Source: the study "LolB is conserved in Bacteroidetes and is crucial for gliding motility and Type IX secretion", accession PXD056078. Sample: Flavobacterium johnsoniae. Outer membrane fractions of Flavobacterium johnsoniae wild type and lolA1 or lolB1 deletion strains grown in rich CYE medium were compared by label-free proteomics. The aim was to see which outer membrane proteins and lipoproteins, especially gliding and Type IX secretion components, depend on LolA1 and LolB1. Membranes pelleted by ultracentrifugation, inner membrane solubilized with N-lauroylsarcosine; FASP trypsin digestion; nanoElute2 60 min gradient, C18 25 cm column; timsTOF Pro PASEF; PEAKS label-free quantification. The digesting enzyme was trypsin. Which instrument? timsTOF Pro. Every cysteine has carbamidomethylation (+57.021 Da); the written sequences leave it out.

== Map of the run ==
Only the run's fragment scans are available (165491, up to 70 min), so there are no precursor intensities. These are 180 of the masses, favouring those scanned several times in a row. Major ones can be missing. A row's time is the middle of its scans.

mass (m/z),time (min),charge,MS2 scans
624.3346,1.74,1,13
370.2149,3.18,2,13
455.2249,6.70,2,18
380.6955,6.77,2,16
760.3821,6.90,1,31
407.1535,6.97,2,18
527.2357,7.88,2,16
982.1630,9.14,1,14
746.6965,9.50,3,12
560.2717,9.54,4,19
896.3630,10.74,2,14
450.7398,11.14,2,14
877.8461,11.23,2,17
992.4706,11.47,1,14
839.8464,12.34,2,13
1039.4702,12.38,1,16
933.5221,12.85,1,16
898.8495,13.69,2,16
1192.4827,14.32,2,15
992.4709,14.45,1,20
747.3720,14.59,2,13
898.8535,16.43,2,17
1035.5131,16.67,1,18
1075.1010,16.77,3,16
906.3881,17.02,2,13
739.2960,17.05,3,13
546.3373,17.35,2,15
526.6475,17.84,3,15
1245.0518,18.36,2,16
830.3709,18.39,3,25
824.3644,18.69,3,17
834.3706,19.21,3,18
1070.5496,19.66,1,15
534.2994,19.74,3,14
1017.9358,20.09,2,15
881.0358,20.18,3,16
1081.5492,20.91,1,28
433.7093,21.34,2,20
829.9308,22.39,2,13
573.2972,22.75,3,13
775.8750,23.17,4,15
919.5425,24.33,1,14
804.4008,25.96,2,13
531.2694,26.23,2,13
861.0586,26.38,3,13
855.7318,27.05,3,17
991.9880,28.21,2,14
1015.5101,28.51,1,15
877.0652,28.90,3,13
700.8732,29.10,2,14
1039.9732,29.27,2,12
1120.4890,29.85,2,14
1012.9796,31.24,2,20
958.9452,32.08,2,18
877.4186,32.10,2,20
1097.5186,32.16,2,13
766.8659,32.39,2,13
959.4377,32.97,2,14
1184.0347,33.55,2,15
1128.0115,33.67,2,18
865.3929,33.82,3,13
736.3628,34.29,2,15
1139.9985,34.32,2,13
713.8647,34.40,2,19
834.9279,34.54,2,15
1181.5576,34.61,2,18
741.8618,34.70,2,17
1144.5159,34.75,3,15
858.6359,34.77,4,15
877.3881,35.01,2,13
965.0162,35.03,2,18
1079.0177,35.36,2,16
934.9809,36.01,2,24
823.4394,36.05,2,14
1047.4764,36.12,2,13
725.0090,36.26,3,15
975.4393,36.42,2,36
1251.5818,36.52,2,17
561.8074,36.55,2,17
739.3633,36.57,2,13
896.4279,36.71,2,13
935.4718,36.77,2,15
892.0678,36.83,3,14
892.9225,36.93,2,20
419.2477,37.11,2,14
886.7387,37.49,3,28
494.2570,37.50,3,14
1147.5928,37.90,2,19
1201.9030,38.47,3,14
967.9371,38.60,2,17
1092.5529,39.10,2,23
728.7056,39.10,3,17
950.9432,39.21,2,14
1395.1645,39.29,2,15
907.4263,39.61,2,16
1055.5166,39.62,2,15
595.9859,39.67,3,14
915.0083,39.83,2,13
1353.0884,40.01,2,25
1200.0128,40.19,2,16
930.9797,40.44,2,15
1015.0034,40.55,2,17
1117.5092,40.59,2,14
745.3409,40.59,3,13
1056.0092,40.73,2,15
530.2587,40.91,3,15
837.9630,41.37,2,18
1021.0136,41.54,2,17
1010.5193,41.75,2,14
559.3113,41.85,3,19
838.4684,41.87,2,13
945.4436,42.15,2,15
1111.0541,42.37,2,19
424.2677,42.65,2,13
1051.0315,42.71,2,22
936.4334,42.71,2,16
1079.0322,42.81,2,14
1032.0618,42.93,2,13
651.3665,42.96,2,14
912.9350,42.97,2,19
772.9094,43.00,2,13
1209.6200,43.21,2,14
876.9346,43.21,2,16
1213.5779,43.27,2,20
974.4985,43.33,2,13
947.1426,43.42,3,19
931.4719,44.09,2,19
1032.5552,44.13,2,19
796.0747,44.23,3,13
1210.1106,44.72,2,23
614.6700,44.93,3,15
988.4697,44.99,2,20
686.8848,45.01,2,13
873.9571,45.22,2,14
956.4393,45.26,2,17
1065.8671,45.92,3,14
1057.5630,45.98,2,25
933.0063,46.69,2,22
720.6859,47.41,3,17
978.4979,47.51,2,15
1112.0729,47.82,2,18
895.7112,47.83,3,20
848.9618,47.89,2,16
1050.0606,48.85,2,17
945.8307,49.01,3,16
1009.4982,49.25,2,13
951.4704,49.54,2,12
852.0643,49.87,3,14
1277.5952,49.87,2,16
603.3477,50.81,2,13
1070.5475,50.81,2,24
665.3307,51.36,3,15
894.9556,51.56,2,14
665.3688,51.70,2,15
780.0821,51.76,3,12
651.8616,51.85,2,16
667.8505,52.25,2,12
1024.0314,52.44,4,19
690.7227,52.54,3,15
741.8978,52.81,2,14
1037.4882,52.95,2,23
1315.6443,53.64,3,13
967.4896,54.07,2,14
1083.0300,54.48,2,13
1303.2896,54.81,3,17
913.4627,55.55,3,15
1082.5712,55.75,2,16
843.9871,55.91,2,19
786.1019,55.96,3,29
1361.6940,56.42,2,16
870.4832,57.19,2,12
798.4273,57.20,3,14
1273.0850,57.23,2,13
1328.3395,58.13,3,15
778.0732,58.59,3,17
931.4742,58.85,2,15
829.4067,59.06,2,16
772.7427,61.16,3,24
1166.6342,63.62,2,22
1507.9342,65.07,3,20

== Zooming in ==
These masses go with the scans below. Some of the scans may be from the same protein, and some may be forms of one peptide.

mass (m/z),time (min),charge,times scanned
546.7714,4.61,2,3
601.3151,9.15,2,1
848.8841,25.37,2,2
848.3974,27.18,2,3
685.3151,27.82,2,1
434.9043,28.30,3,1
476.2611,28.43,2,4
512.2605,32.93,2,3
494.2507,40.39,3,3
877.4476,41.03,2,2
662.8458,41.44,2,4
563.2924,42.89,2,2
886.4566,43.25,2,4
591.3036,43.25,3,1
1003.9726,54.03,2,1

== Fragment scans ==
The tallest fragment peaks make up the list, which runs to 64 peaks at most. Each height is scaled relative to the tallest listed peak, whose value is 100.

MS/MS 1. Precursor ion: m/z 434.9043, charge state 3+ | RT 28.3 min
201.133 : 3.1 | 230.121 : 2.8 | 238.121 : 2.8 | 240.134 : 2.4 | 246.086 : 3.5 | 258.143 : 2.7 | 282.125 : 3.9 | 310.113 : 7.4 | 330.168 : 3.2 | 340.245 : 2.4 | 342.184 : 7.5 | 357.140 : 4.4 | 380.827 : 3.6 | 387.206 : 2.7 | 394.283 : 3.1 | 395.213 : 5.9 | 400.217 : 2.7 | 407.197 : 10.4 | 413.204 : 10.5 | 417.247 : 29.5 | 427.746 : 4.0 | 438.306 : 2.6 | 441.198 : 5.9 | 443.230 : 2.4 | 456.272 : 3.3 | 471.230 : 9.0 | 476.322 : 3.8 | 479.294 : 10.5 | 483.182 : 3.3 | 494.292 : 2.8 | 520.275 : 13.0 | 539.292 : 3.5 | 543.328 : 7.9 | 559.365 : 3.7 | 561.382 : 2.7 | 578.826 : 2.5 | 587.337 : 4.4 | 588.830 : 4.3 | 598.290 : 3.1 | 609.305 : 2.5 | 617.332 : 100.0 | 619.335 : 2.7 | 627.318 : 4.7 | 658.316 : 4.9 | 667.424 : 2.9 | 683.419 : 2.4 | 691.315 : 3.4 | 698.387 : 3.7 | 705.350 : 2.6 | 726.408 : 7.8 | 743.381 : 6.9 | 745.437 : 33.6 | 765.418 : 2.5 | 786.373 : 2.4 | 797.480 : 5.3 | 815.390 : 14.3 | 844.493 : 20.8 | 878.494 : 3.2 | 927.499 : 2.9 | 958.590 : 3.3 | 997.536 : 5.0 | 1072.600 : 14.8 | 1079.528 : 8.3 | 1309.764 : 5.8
Suggested sequence: ETDIVKPLMEK
Assignment confidence: 0.99
Peak identities: y3 = 407.197, y4 = 520.275, y5 = 617.332, y6 = 745.437, y7 = 844.493, y8²⁺ = 479.294, y9 = 1072.600, y10²⁺ = 587.337, y2-H2O = 258.143, y10-NH3²⁺ = 578.826, b4-H2O = 441.198, b7-H2O = 765.418, b8-H2O = 878.494, internal TDI = 330.168, internal PLM = 342.184, internal IVKP = 438.306, internal PLME = 471.230

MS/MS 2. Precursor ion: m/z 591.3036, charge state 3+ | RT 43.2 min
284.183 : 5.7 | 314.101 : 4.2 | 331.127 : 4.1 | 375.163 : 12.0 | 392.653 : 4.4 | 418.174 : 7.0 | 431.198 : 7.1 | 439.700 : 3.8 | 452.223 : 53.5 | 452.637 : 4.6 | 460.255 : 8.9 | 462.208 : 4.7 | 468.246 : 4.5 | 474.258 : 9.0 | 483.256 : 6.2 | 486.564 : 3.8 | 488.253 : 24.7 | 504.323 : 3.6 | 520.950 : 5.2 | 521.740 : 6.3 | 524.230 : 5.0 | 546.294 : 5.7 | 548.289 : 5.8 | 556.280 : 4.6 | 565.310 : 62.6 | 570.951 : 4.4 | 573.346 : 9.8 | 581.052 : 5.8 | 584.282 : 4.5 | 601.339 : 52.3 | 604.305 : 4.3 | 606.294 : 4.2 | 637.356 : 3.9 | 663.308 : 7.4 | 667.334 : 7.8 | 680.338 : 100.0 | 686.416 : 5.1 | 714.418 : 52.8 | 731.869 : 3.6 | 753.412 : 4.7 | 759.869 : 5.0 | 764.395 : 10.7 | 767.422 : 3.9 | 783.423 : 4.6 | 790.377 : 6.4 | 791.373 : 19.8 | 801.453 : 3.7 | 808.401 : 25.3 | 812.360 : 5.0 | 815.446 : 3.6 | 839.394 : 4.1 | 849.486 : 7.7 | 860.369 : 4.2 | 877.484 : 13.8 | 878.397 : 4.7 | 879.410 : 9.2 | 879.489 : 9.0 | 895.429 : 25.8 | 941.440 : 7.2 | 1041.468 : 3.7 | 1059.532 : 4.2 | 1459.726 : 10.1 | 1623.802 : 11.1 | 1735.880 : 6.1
Suggested sequence: IPNYLLYSQDIYNR
Assignment confidence: 0.99
Peak identities: y3 = 452.223, y4 = 565.310, y5 = 680.338, y6 = 808.401, y7 = 895.429, b4 = 488.253, b5 = 601.339, b6 = 714.418, b7 = 877.484, y4-NH3 = 548.289, y5-NH3 = 663.308, y6-H2O = 790.377, y6-NH3 = 791.373, y7-NH3 = 878.397, y7-NH3²⁺ = 439.700, y8-NH3 = 1041.468, a4 = 460.255, a7 = 849.486, internal SQD = 331.127, internal PNYLLY = 764.395

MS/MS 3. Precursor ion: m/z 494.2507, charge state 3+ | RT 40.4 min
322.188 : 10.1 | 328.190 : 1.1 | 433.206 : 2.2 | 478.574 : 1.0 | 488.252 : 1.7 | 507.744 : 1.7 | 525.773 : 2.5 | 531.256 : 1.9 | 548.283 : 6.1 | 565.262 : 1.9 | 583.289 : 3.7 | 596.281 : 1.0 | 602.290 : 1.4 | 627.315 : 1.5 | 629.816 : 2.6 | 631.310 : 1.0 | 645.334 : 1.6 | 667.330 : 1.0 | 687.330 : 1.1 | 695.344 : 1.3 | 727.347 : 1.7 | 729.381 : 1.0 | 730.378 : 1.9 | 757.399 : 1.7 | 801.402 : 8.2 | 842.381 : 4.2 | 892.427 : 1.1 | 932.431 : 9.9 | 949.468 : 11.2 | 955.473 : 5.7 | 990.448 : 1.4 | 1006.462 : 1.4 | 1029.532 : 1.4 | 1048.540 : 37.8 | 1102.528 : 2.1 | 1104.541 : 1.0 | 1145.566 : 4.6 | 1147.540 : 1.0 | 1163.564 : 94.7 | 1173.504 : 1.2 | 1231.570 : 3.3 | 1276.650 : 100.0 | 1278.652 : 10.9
Suggested sequence: GFLDVMNRPEFR
Assignment confidence: 0.99
Peak identities: y2 = 322.188, y4 = 548.283, y7 = 949.468, y8 = 1048.540, y9 = 1163.564, y10 = 1276.650, b4 = 433.206, y4-NH3 = 531.256, y6-NH3 = 801.402, y10-H2O²⁺ = 629.816, prec-H2O³⁺ = 488.252, internal LDV = 328.190

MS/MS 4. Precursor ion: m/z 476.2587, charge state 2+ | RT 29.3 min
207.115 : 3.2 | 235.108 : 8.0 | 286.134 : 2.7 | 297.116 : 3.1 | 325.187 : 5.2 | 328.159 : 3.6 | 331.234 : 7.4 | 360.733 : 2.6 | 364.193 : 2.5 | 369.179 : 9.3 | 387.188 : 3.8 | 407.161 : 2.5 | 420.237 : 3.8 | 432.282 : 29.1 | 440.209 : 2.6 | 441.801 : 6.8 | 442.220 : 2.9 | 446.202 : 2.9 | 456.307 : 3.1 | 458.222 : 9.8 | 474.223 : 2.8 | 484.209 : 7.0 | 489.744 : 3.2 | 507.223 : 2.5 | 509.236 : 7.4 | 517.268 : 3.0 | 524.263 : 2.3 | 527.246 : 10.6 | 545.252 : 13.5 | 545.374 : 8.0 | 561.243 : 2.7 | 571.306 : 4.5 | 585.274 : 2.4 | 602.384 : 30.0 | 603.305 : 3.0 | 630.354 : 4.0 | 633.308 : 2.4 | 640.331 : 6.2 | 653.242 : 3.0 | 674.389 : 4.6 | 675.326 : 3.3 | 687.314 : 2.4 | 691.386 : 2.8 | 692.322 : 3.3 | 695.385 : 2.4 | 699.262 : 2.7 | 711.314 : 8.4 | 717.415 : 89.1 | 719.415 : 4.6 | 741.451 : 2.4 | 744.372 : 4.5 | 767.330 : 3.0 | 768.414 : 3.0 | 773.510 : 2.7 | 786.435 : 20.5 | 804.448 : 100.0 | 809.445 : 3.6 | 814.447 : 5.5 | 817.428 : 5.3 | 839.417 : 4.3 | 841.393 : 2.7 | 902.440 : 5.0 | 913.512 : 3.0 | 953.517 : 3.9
Suggested sequence: FSDGITALK
Assignment confidence: 0.99
Peak identities: y3 = 331.234, y4 = 432.282, y6 = 602.384, y7 = 717.415, y8 = 804.448, b2 = 235.108, b4 = 407.161, b7 = 692.322, y8-H2O = 786.435, a2 = 207.115, internal DGIT = 387.188

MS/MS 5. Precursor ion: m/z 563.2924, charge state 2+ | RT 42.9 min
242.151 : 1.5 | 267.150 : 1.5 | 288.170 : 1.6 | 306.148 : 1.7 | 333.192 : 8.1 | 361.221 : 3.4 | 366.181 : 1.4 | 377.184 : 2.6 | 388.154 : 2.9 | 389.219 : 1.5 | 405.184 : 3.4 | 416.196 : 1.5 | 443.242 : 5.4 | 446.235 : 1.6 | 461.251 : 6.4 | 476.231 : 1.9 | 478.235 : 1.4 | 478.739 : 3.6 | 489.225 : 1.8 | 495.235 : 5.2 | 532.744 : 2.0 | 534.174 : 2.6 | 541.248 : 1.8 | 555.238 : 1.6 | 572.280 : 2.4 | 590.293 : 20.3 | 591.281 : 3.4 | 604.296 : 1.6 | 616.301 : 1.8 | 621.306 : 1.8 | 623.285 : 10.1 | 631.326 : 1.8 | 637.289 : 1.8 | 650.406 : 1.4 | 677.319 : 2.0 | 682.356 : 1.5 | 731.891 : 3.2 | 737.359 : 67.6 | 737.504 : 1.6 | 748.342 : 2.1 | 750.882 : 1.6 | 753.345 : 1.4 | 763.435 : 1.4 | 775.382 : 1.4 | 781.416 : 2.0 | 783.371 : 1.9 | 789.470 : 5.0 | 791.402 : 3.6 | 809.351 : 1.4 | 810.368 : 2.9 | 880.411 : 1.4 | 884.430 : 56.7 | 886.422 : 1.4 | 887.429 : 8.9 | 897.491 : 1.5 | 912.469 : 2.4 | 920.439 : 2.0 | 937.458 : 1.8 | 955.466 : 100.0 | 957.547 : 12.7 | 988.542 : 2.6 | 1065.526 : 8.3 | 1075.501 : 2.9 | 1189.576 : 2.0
Suggested sequence: AVAFFEQWK
Assignment confidence: 0.99
Peak identities: y2 = 333.192, y3 = 461.251, y4 = 590.293, y5 = 737.359, y6 = 884.430, y7 = 955.466, y7²⁺ = 478.235, b3 = 242.151, b4 = 389.219, y3-H2O = 443.242, y4-H2O = 572.280, y7-H2O = 937.458, b7-H2O = 775.382, a4 = 361.221, internal AFF = 366.181

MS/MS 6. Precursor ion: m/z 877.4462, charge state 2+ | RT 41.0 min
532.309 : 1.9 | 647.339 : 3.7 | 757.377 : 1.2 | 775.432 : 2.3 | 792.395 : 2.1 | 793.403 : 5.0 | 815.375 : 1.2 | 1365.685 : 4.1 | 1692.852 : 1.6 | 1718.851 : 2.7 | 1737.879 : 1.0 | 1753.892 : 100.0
Suggested sequence: AVAFFEQWKDNSALK
Assignment confidence: 0.90
Peak identities: y5 = 532.309, y6 = 647.339, y7 = 775.432, y11 = 1365.685, y13²⁺ = 792.395, prec = 1753.892

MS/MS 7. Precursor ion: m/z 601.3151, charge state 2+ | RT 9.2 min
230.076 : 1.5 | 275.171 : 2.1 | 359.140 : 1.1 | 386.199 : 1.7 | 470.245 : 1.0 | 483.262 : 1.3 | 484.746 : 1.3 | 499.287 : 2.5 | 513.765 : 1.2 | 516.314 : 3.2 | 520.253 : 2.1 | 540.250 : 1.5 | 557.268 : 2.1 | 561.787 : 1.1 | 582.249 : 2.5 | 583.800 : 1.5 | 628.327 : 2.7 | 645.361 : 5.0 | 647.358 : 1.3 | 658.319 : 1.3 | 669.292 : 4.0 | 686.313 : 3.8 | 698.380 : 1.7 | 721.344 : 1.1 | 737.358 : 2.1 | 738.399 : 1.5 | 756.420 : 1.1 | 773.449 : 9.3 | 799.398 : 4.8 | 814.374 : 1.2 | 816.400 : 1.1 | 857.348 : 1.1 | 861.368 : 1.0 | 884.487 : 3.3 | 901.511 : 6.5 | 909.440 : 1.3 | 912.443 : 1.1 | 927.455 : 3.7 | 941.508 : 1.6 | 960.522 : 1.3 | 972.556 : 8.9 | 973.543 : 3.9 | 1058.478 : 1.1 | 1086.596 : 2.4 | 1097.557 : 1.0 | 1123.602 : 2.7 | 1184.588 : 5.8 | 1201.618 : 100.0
Suggested sequence: DNAQKELQQK
Assignment confidence: 0.99
Peak identities: y2 = 275.171, y4 = 516.314, y5 = 645.361, y6 = 773.449, y7 = 901.511, y8 = 972.556, y9 = 1086.596, b2 = 230.076, b5 = 557.268, b6 = 686.313, b7 = 799.398, b8 = 927.455, y3-NH3 = 386.199, y4-NH3 = 499.287, y5-NH3 = 628.327, y6-NH3 = 756.420, y7-NH3 = 884.487, b5-NH3 = 540.250, b6-NH3 = 669.292, b8-H2O = 909.440, a6 = 658.319, prec = 1201.618

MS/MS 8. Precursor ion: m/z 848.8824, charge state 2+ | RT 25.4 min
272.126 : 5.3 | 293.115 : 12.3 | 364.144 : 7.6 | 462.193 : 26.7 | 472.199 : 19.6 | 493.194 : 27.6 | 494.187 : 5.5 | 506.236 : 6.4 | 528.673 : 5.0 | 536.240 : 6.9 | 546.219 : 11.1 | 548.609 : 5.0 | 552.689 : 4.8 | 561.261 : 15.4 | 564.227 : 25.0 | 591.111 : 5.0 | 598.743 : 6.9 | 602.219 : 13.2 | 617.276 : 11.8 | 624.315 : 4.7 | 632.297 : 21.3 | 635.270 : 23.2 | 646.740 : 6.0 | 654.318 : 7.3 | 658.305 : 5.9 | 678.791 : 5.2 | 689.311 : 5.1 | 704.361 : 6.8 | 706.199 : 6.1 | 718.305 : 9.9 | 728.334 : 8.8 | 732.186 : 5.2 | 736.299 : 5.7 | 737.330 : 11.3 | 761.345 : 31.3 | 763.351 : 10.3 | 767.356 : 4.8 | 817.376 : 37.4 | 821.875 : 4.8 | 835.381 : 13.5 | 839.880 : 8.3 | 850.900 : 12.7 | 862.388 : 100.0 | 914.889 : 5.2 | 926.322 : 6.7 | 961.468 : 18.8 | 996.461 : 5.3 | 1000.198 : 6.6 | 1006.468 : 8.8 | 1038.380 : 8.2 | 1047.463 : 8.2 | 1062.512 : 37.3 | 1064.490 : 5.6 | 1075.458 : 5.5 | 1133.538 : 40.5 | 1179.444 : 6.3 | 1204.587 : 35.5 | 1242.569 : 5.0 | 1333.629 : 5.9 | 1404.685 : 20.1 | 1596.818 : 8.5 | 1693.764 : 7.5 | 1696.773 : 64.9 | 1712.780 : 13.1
Suggested sequence: YEAEAATVTEAVN(deam)GDR
Assignment confidence: 0.95
Peak identities: y4 = 462.193, y5 = 561.261, y6 = 632.297, y7 = 761.345, y8 = 862.388, y9 = 961.468, y10 = 1062.512, y11 = 1133.538, y12 = 1204.587, y13 = 1333.629, y14 = 1404.685, y15²⁺ = 767.356, b2 = 293.115, b3 = 364.144, b4 = 493.194, b5 = 564.227, b6 = 635.270, b8 = 835.381, y13-H2O²⁺ = 658.305, b5-H2O = 546.219, b7-H2O = 718.305, b8-H2O = 817.376, b10-H2O = 1047.463, a5 = 536.240, prec-H2O²⁺ = 839.880, prec = 1696.773, internal AEA = 272.126

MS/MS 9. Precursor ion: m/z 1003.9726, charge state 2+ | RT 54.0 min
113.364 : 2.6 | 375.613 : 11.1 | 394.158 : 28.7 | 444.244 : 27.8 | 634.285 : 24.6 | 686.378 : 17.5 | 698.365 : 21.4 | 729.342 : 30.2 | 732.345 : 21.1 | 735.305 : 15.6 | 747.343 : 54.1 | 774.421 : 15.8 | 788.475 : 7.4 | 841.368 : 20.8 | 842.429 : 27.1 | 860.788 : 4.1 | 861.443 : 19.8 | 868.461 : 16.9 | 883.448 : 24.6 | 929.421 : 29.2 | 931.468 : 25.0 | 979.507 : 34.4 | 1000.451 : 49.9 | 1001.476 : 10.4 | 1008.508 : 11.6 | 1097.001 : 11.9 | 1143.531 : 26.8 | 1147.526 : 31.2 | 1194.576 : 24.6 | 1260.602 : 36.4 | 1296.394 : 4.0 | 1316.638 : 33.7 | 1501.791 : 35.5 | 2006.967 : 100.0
Suggested sequence: SSETTQLLFAACFFQEK
Assignment confidence: 0.90
Peak identities: y7 = 929.421, y8 = 1000.451, y9 = 1147.526, y10 = 1260.602, b7 = 747.343, y6-NH3 = 841.368, b7-H2O = 729.342, b8-H2O = 842.429, internal TTQL = 444.244

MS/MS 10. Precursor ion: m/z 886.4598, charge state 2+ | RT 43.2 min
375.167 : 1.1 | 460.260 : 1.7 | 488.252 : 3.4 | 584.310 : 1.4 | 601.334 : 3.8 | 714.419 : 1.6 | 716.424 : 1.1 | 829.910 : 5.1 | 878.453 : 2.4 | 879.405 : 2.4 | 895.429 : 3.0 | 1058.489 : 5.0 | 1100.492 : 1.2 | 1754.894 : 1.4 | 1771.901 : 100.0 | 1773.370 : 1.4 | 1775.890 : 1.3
The same neutral mass as scan 2, at another charge and at about the same time. Recurring here: scan 2's b4, b5, b6 and y7.
Suggested sequence: IPNYLLYSQDIYNR
Assignment confidence: 0.90
Peak identities: y7 = 895.429, y8 = 1058.489, y13²⁺ = 829.910, b4 = 488.252, b5 = 601.334, b6 = 714.419, b5-NH3 = 584.310, prec = 1771.901

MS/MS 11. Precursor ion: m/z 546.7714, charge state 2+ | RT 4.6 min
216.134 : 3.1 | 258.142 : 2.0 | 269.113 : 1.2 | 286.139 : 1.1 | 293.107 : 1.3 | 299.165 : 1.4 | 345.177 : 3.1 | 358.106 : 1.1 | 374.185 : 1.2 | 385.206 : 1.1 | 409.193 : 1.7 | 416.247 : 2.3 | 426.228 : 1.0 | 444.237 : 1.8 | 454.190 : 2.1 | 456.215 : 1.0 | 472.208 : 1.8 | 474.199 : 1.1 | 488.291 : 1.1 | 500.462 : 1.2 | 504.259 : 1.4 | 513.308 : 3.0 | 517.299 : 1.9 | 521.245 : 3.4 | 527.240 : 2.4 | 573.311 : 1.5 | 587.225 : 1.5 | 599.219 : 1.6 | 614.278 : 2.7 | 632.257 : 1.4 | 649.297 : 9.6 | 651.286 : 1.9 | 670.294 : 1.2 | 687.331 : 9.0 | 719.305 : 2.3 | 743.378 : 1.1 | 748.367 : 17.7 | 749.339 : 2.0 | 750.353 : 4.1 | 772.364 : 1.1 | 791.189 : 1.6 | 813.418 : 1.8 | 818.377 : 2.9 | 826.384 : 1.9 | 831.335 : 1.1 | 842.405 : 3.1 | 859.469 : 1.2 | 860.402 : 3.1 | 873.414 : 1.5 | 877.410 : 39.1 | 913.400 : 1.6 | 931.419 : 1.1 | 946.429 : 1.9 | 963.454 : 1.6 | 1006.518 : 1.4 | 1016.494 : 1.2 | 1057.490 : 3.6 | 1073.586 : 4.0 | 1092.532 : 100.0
Suggested sequence: SKEVQDMQK
Assignment confidence: 0.99
Peak identities: y5 = 649.297, y6 = 748.367, y7 = 877.410, b2 = 216.134, b3 = 345.177, b6 = 687.331, b7 = 818.377, b8 = 946.429, y2-NH3 = 258.142, prec = 1092.532, internal VQDM = 474.199

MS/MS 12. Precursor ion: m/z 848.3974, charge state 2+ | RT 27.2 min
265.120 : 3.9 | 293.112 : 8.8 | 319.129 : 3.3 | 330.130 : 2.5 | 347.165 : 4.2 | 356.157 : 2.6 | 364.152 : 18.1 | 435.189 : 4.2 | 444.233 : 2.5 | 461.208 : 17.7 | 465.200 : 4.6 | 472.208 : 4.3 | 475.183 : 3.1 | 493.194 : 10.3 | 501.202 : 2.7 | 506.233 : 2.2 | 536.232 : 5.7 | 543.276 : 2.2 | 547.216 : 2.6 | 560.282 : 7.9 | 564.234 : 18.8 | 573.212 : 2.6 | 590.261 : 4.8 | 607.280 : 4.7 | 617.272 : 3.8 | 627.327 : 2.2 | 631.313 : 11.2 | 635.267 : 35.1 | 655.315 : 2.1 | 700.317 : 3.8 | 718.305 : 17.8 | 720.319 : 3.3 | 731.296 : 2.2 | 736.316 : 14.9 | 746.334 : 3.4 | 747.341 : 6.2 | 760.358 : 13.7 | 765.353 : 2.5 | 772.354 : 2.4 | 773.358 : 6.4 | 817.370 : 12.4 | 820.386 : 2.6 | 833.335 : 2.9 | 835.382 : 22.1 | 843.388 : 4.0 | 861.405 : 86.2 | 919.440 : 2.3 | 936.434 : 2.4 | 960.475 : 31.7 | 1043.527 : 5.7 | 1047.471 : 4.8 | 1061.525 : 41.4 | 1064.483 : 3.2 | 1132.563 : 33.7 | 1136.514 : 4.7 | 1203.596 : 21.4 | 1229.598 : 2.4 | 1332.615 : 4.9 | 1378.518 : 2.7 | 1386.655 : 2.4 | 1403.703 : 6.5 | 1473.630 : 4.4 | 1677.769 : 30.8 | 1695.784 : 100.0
Compared with scan 8, this peptide measures about 0.97 Da lighter. Shared peaks include that scan's b2, b3, b4, b5, b6 and b8. Moved by the same mass: that scan's y5 to 560.282, y6 to 631.313, y7 to 760.358, y8 to 861.405, y10 to 1061.525.
Suggested sequence: YEAEAATVTEAVNGDR
Assignment confidence: 0.99
Peak identities: y3 = 347.165, y4 = 461.208, y5 = 560.282, y6 = 631.313, y7 = 760.358, y8 = 861.405, y9 = 960.475, y10 = 1061.525, y11 = 1132.563, y12 = 1203.596, b2 = 293.112, b3 = 364.152, b4 = 493.194, b5 = 564.234, b6 = 635.267, b7 = 736.316, b8 = 835.382, b9 = 936.434, b11 = 1136.514, y8-H2O = 843.388, y10-H2O = 1043.527, y14-NH3 = 1386.655, b4-H2O = 475.183, b7-H2O = 718.305, b8-H2O = 817.370, b10-H2O = 1047.471, a2 = 265.120, a4 = 465.200, a5 = 536.232, prec = 1695.784, internal EAE = 330.130

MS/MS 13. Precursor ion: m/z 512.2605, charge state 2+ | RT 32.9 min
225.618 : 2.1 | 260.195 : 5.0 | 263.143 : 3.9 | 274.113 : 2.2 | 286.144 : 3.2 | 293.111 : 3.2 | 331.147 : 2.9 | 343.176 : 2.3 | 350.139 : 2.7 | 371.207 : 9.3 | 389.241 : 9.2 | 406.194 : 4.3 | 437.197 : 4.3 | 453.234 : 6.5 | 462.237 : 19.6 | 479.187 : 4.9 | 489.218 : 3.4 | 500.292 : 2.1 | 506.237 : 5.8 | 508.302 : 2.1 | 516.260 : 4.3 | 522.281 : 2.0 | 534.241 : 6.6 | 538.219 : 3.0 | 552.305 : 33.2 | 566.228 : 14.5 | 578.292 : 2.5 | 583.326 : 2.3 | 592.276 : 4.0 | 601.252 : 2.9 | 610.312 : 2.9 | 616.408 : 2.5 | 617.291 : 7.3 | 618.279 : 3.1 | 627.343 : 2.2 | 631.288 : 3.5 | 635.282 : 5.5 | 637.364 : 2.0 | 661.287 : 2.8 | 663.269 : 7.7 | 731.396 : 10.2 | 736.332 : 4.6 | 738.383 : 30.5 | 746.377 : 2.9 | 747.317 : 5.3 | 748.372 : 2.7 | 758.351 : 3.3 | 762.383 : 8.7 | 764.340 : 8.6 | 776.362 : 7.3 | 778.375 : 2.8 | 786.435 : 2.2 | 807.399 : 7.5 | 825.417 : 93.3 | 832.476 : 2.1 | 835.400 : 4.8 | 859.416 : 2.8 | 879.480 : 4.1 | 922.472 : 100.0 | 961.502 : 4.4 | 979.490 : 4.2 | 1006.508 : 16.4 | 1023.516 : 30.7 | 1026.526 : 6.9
Suggested sequence: TPSWYELK
Assignment confidence: 0.99
Peak identities: y2 = 260.195, y3 = 389.241, y4 = 552.305, y5 = 738.383, y6 = 825.417, y7 = 922.472, b3 = 286.144, b5 = 635.282, b6 = 764.340, y6-H2O = 807.399, a6 = 736.332, prec = 1023.516, internal SWYE = 566.228, internal WYEL = 592.276, internal PSWYEL = 776.362

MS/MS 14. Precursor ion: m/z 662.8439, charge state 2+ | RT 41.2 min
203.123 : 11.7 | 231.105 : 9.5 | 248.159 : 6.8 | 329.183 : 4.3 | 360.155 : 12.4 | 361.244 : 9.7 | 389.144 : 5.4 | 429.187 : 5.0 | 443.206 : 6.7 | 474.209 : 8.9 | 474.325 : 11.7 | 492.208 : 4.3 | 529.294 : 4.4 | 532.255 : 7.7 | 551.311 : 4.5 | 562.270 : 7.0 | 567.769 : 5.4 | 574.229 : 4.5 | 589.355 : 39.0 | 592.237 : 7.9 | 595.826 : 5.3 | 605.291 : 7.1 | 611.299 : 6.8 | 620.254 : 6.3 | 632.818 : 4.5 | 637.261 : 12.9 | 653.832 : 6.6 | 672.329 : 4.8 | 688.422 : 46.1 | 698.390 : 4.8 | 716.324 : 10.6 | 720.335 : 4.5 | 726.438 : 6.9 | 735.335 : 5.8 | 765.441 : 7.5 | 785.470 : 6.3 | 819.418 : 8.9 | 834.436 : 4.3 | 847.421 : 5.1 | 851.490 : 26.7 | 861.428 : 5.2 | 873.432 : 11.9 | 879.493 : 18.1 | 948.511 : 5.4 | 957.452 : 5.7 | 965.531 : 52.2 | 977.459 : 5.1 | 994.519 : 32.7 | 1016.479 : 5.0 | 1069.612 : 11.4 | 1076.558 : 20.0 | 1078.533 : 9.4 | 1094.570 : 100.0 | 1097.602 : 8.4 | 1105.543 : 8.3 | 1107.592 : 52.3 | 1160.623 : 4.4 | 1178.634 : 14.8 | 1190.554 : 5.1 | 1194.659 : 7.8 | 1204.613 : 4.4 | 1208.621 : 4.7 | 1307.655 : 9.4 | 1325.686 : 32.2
Suggested sequence: MVENYVDILTK
Assignment confidence: 0.99
Peak identities: y2 = 248.159, y3 = 361.244, y4 = 474.325, y5 = 589.355, y6 = 688.422, y7 = 851.490, y8 = 965.531, y9 = 1094.570, b3 = 360.155, b4 = 474.209, b5 = 637.261, y8-NH3 = 948.511, y9-H2O = 1076.558, a2 = 203.123, prec-H2O²⁺ = 653.832, internal NYVD = 492.208

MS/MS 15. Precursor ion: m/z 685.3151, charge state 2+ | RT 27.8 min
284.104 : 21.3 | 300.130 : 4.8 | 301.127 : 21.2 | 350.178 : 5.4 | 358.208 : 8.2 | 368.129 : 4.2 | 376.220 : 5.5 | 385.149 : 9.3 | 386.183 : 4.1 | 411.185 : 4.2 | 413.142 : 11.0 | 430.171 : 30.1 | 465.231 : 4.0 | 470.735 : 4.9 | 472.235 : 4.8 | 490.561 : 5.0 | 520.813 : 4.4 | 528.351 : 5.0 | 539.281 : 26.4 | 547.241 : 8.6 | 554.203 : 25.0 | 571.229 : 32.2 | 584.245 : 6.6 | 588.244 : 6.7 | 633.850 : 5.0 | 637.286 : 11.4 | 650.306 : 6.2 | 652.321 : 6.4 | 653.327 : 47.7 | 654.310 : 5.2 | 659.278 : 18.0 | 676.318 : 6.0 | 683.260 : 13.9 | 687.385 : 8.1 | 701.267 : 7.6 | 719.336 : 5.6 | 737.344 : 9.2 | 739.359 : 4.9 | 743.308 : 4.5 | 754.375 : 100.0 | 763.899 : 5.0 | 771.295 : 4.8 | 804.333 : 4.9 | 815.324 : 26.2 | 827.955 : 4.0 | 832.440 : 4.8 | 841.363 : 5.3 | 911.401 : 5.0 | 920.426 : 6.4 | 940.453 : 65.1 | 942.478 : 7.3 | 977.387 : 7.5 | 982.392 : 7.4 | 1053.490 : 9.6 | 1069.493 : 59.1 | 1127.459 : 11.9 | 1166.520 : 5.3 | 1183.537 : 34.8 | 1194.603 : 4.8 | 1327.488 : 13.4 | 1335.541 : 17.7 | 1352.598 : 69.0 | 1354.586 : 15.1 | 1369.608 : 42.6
Suggested sequence: WNEWTNYQTK
Assignment confidence: 0.99
Peak identities: y3 = 376.220, y4 = 539.281, y5 = 653.327, y6 = 754.375, y7 = 940.453, y7²⁺ = 470.735, y8 = 1069.493, y9 = 1183.537, b2 = 301.127, b3 = 430.171, y3-H2O = 358.208, y6-NH3 = 737.344, y9-NH3 = 1166.520, b2-NH3 = 284.104, b3-NH3 = 413.142, b7-NH3 = 977.387, prec-H2O²⁺ = 676.318, prec = 1369.608

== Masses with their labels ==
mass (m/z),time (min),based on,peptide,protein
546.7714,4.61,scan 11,SKEVQDMQK,Periplasmic chaperone for outer membrane proteins Skp (A0A1M5G2K7)
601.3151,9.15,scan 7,DNAQKELQQK,Periplasmic chaperone for outer membrane proteins Skp (A0A1M5G2K7)
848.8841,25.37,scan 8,YEAEAATVTEAVN(deam)GDR,Periplasmic chaperone for outer membrane proteins Skp (A0A1M5G2K7)
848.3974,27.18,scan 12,YEAEAATVTEAVNGDR,Periplasmic chaperone for outer membrane proteins Skp (A0A1M5G2K7)
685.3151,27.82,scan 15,WNEWTNYQTK,WGR domain protein (A5FAP3)
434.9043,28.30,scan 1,ETDIVKPLMEK,Periplasmic chaperone for outer membrane proteins Skp (A0A1M5G2K7)
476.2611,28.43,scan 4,FSDGITALK,WGR domain protein (A5FAP3)
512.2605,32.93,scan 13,TPSWYELK,WGR domain protein (A5FAP3)
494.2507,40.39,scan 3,GFLDVMNRPEFR,WGR domain protein (A5FAP3)
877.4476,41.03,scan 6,AVAFFEQWKDNSALK,WGR domain protein (A5FAP3)
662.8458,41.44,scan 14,MVENYVDILTK,WGR domain protein (A5FAP3)
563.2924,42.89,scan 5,AVAFFEQWK,WGR domain protein (A5FAP3)
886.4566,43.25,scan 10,IPNYLLYSQDIYNR,WGR domain protein (A5FAP3)
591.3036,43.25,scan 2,IPNYLLYSQDIYNR,WGR domain protein (A5FAP3)
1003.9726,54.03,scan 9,SSETTQLLFAACFFQEK,WGR domain protein (A5FAP3)

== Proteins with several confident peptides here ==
- Scans 1, 7, 8, 11 and 12: 4 peptides of Periplasmic chaperone for outer membrane proteins Skp (SAMN05444388_101224, A0A1M5G2K7). These scans cover residues 75-99 and 106-126 of its 167 residues.
- Scans 2, 3, 4, 5, 6, 9, 10, 13, 14 and 15: 9 peptides of WGR domain protein (Fjoh_4733, A5FAP3). These scans cover residues 785-794, 799-806, 815-828, 876-904, 947-955, 989-999 and 1008-1022 of its 1030 residues.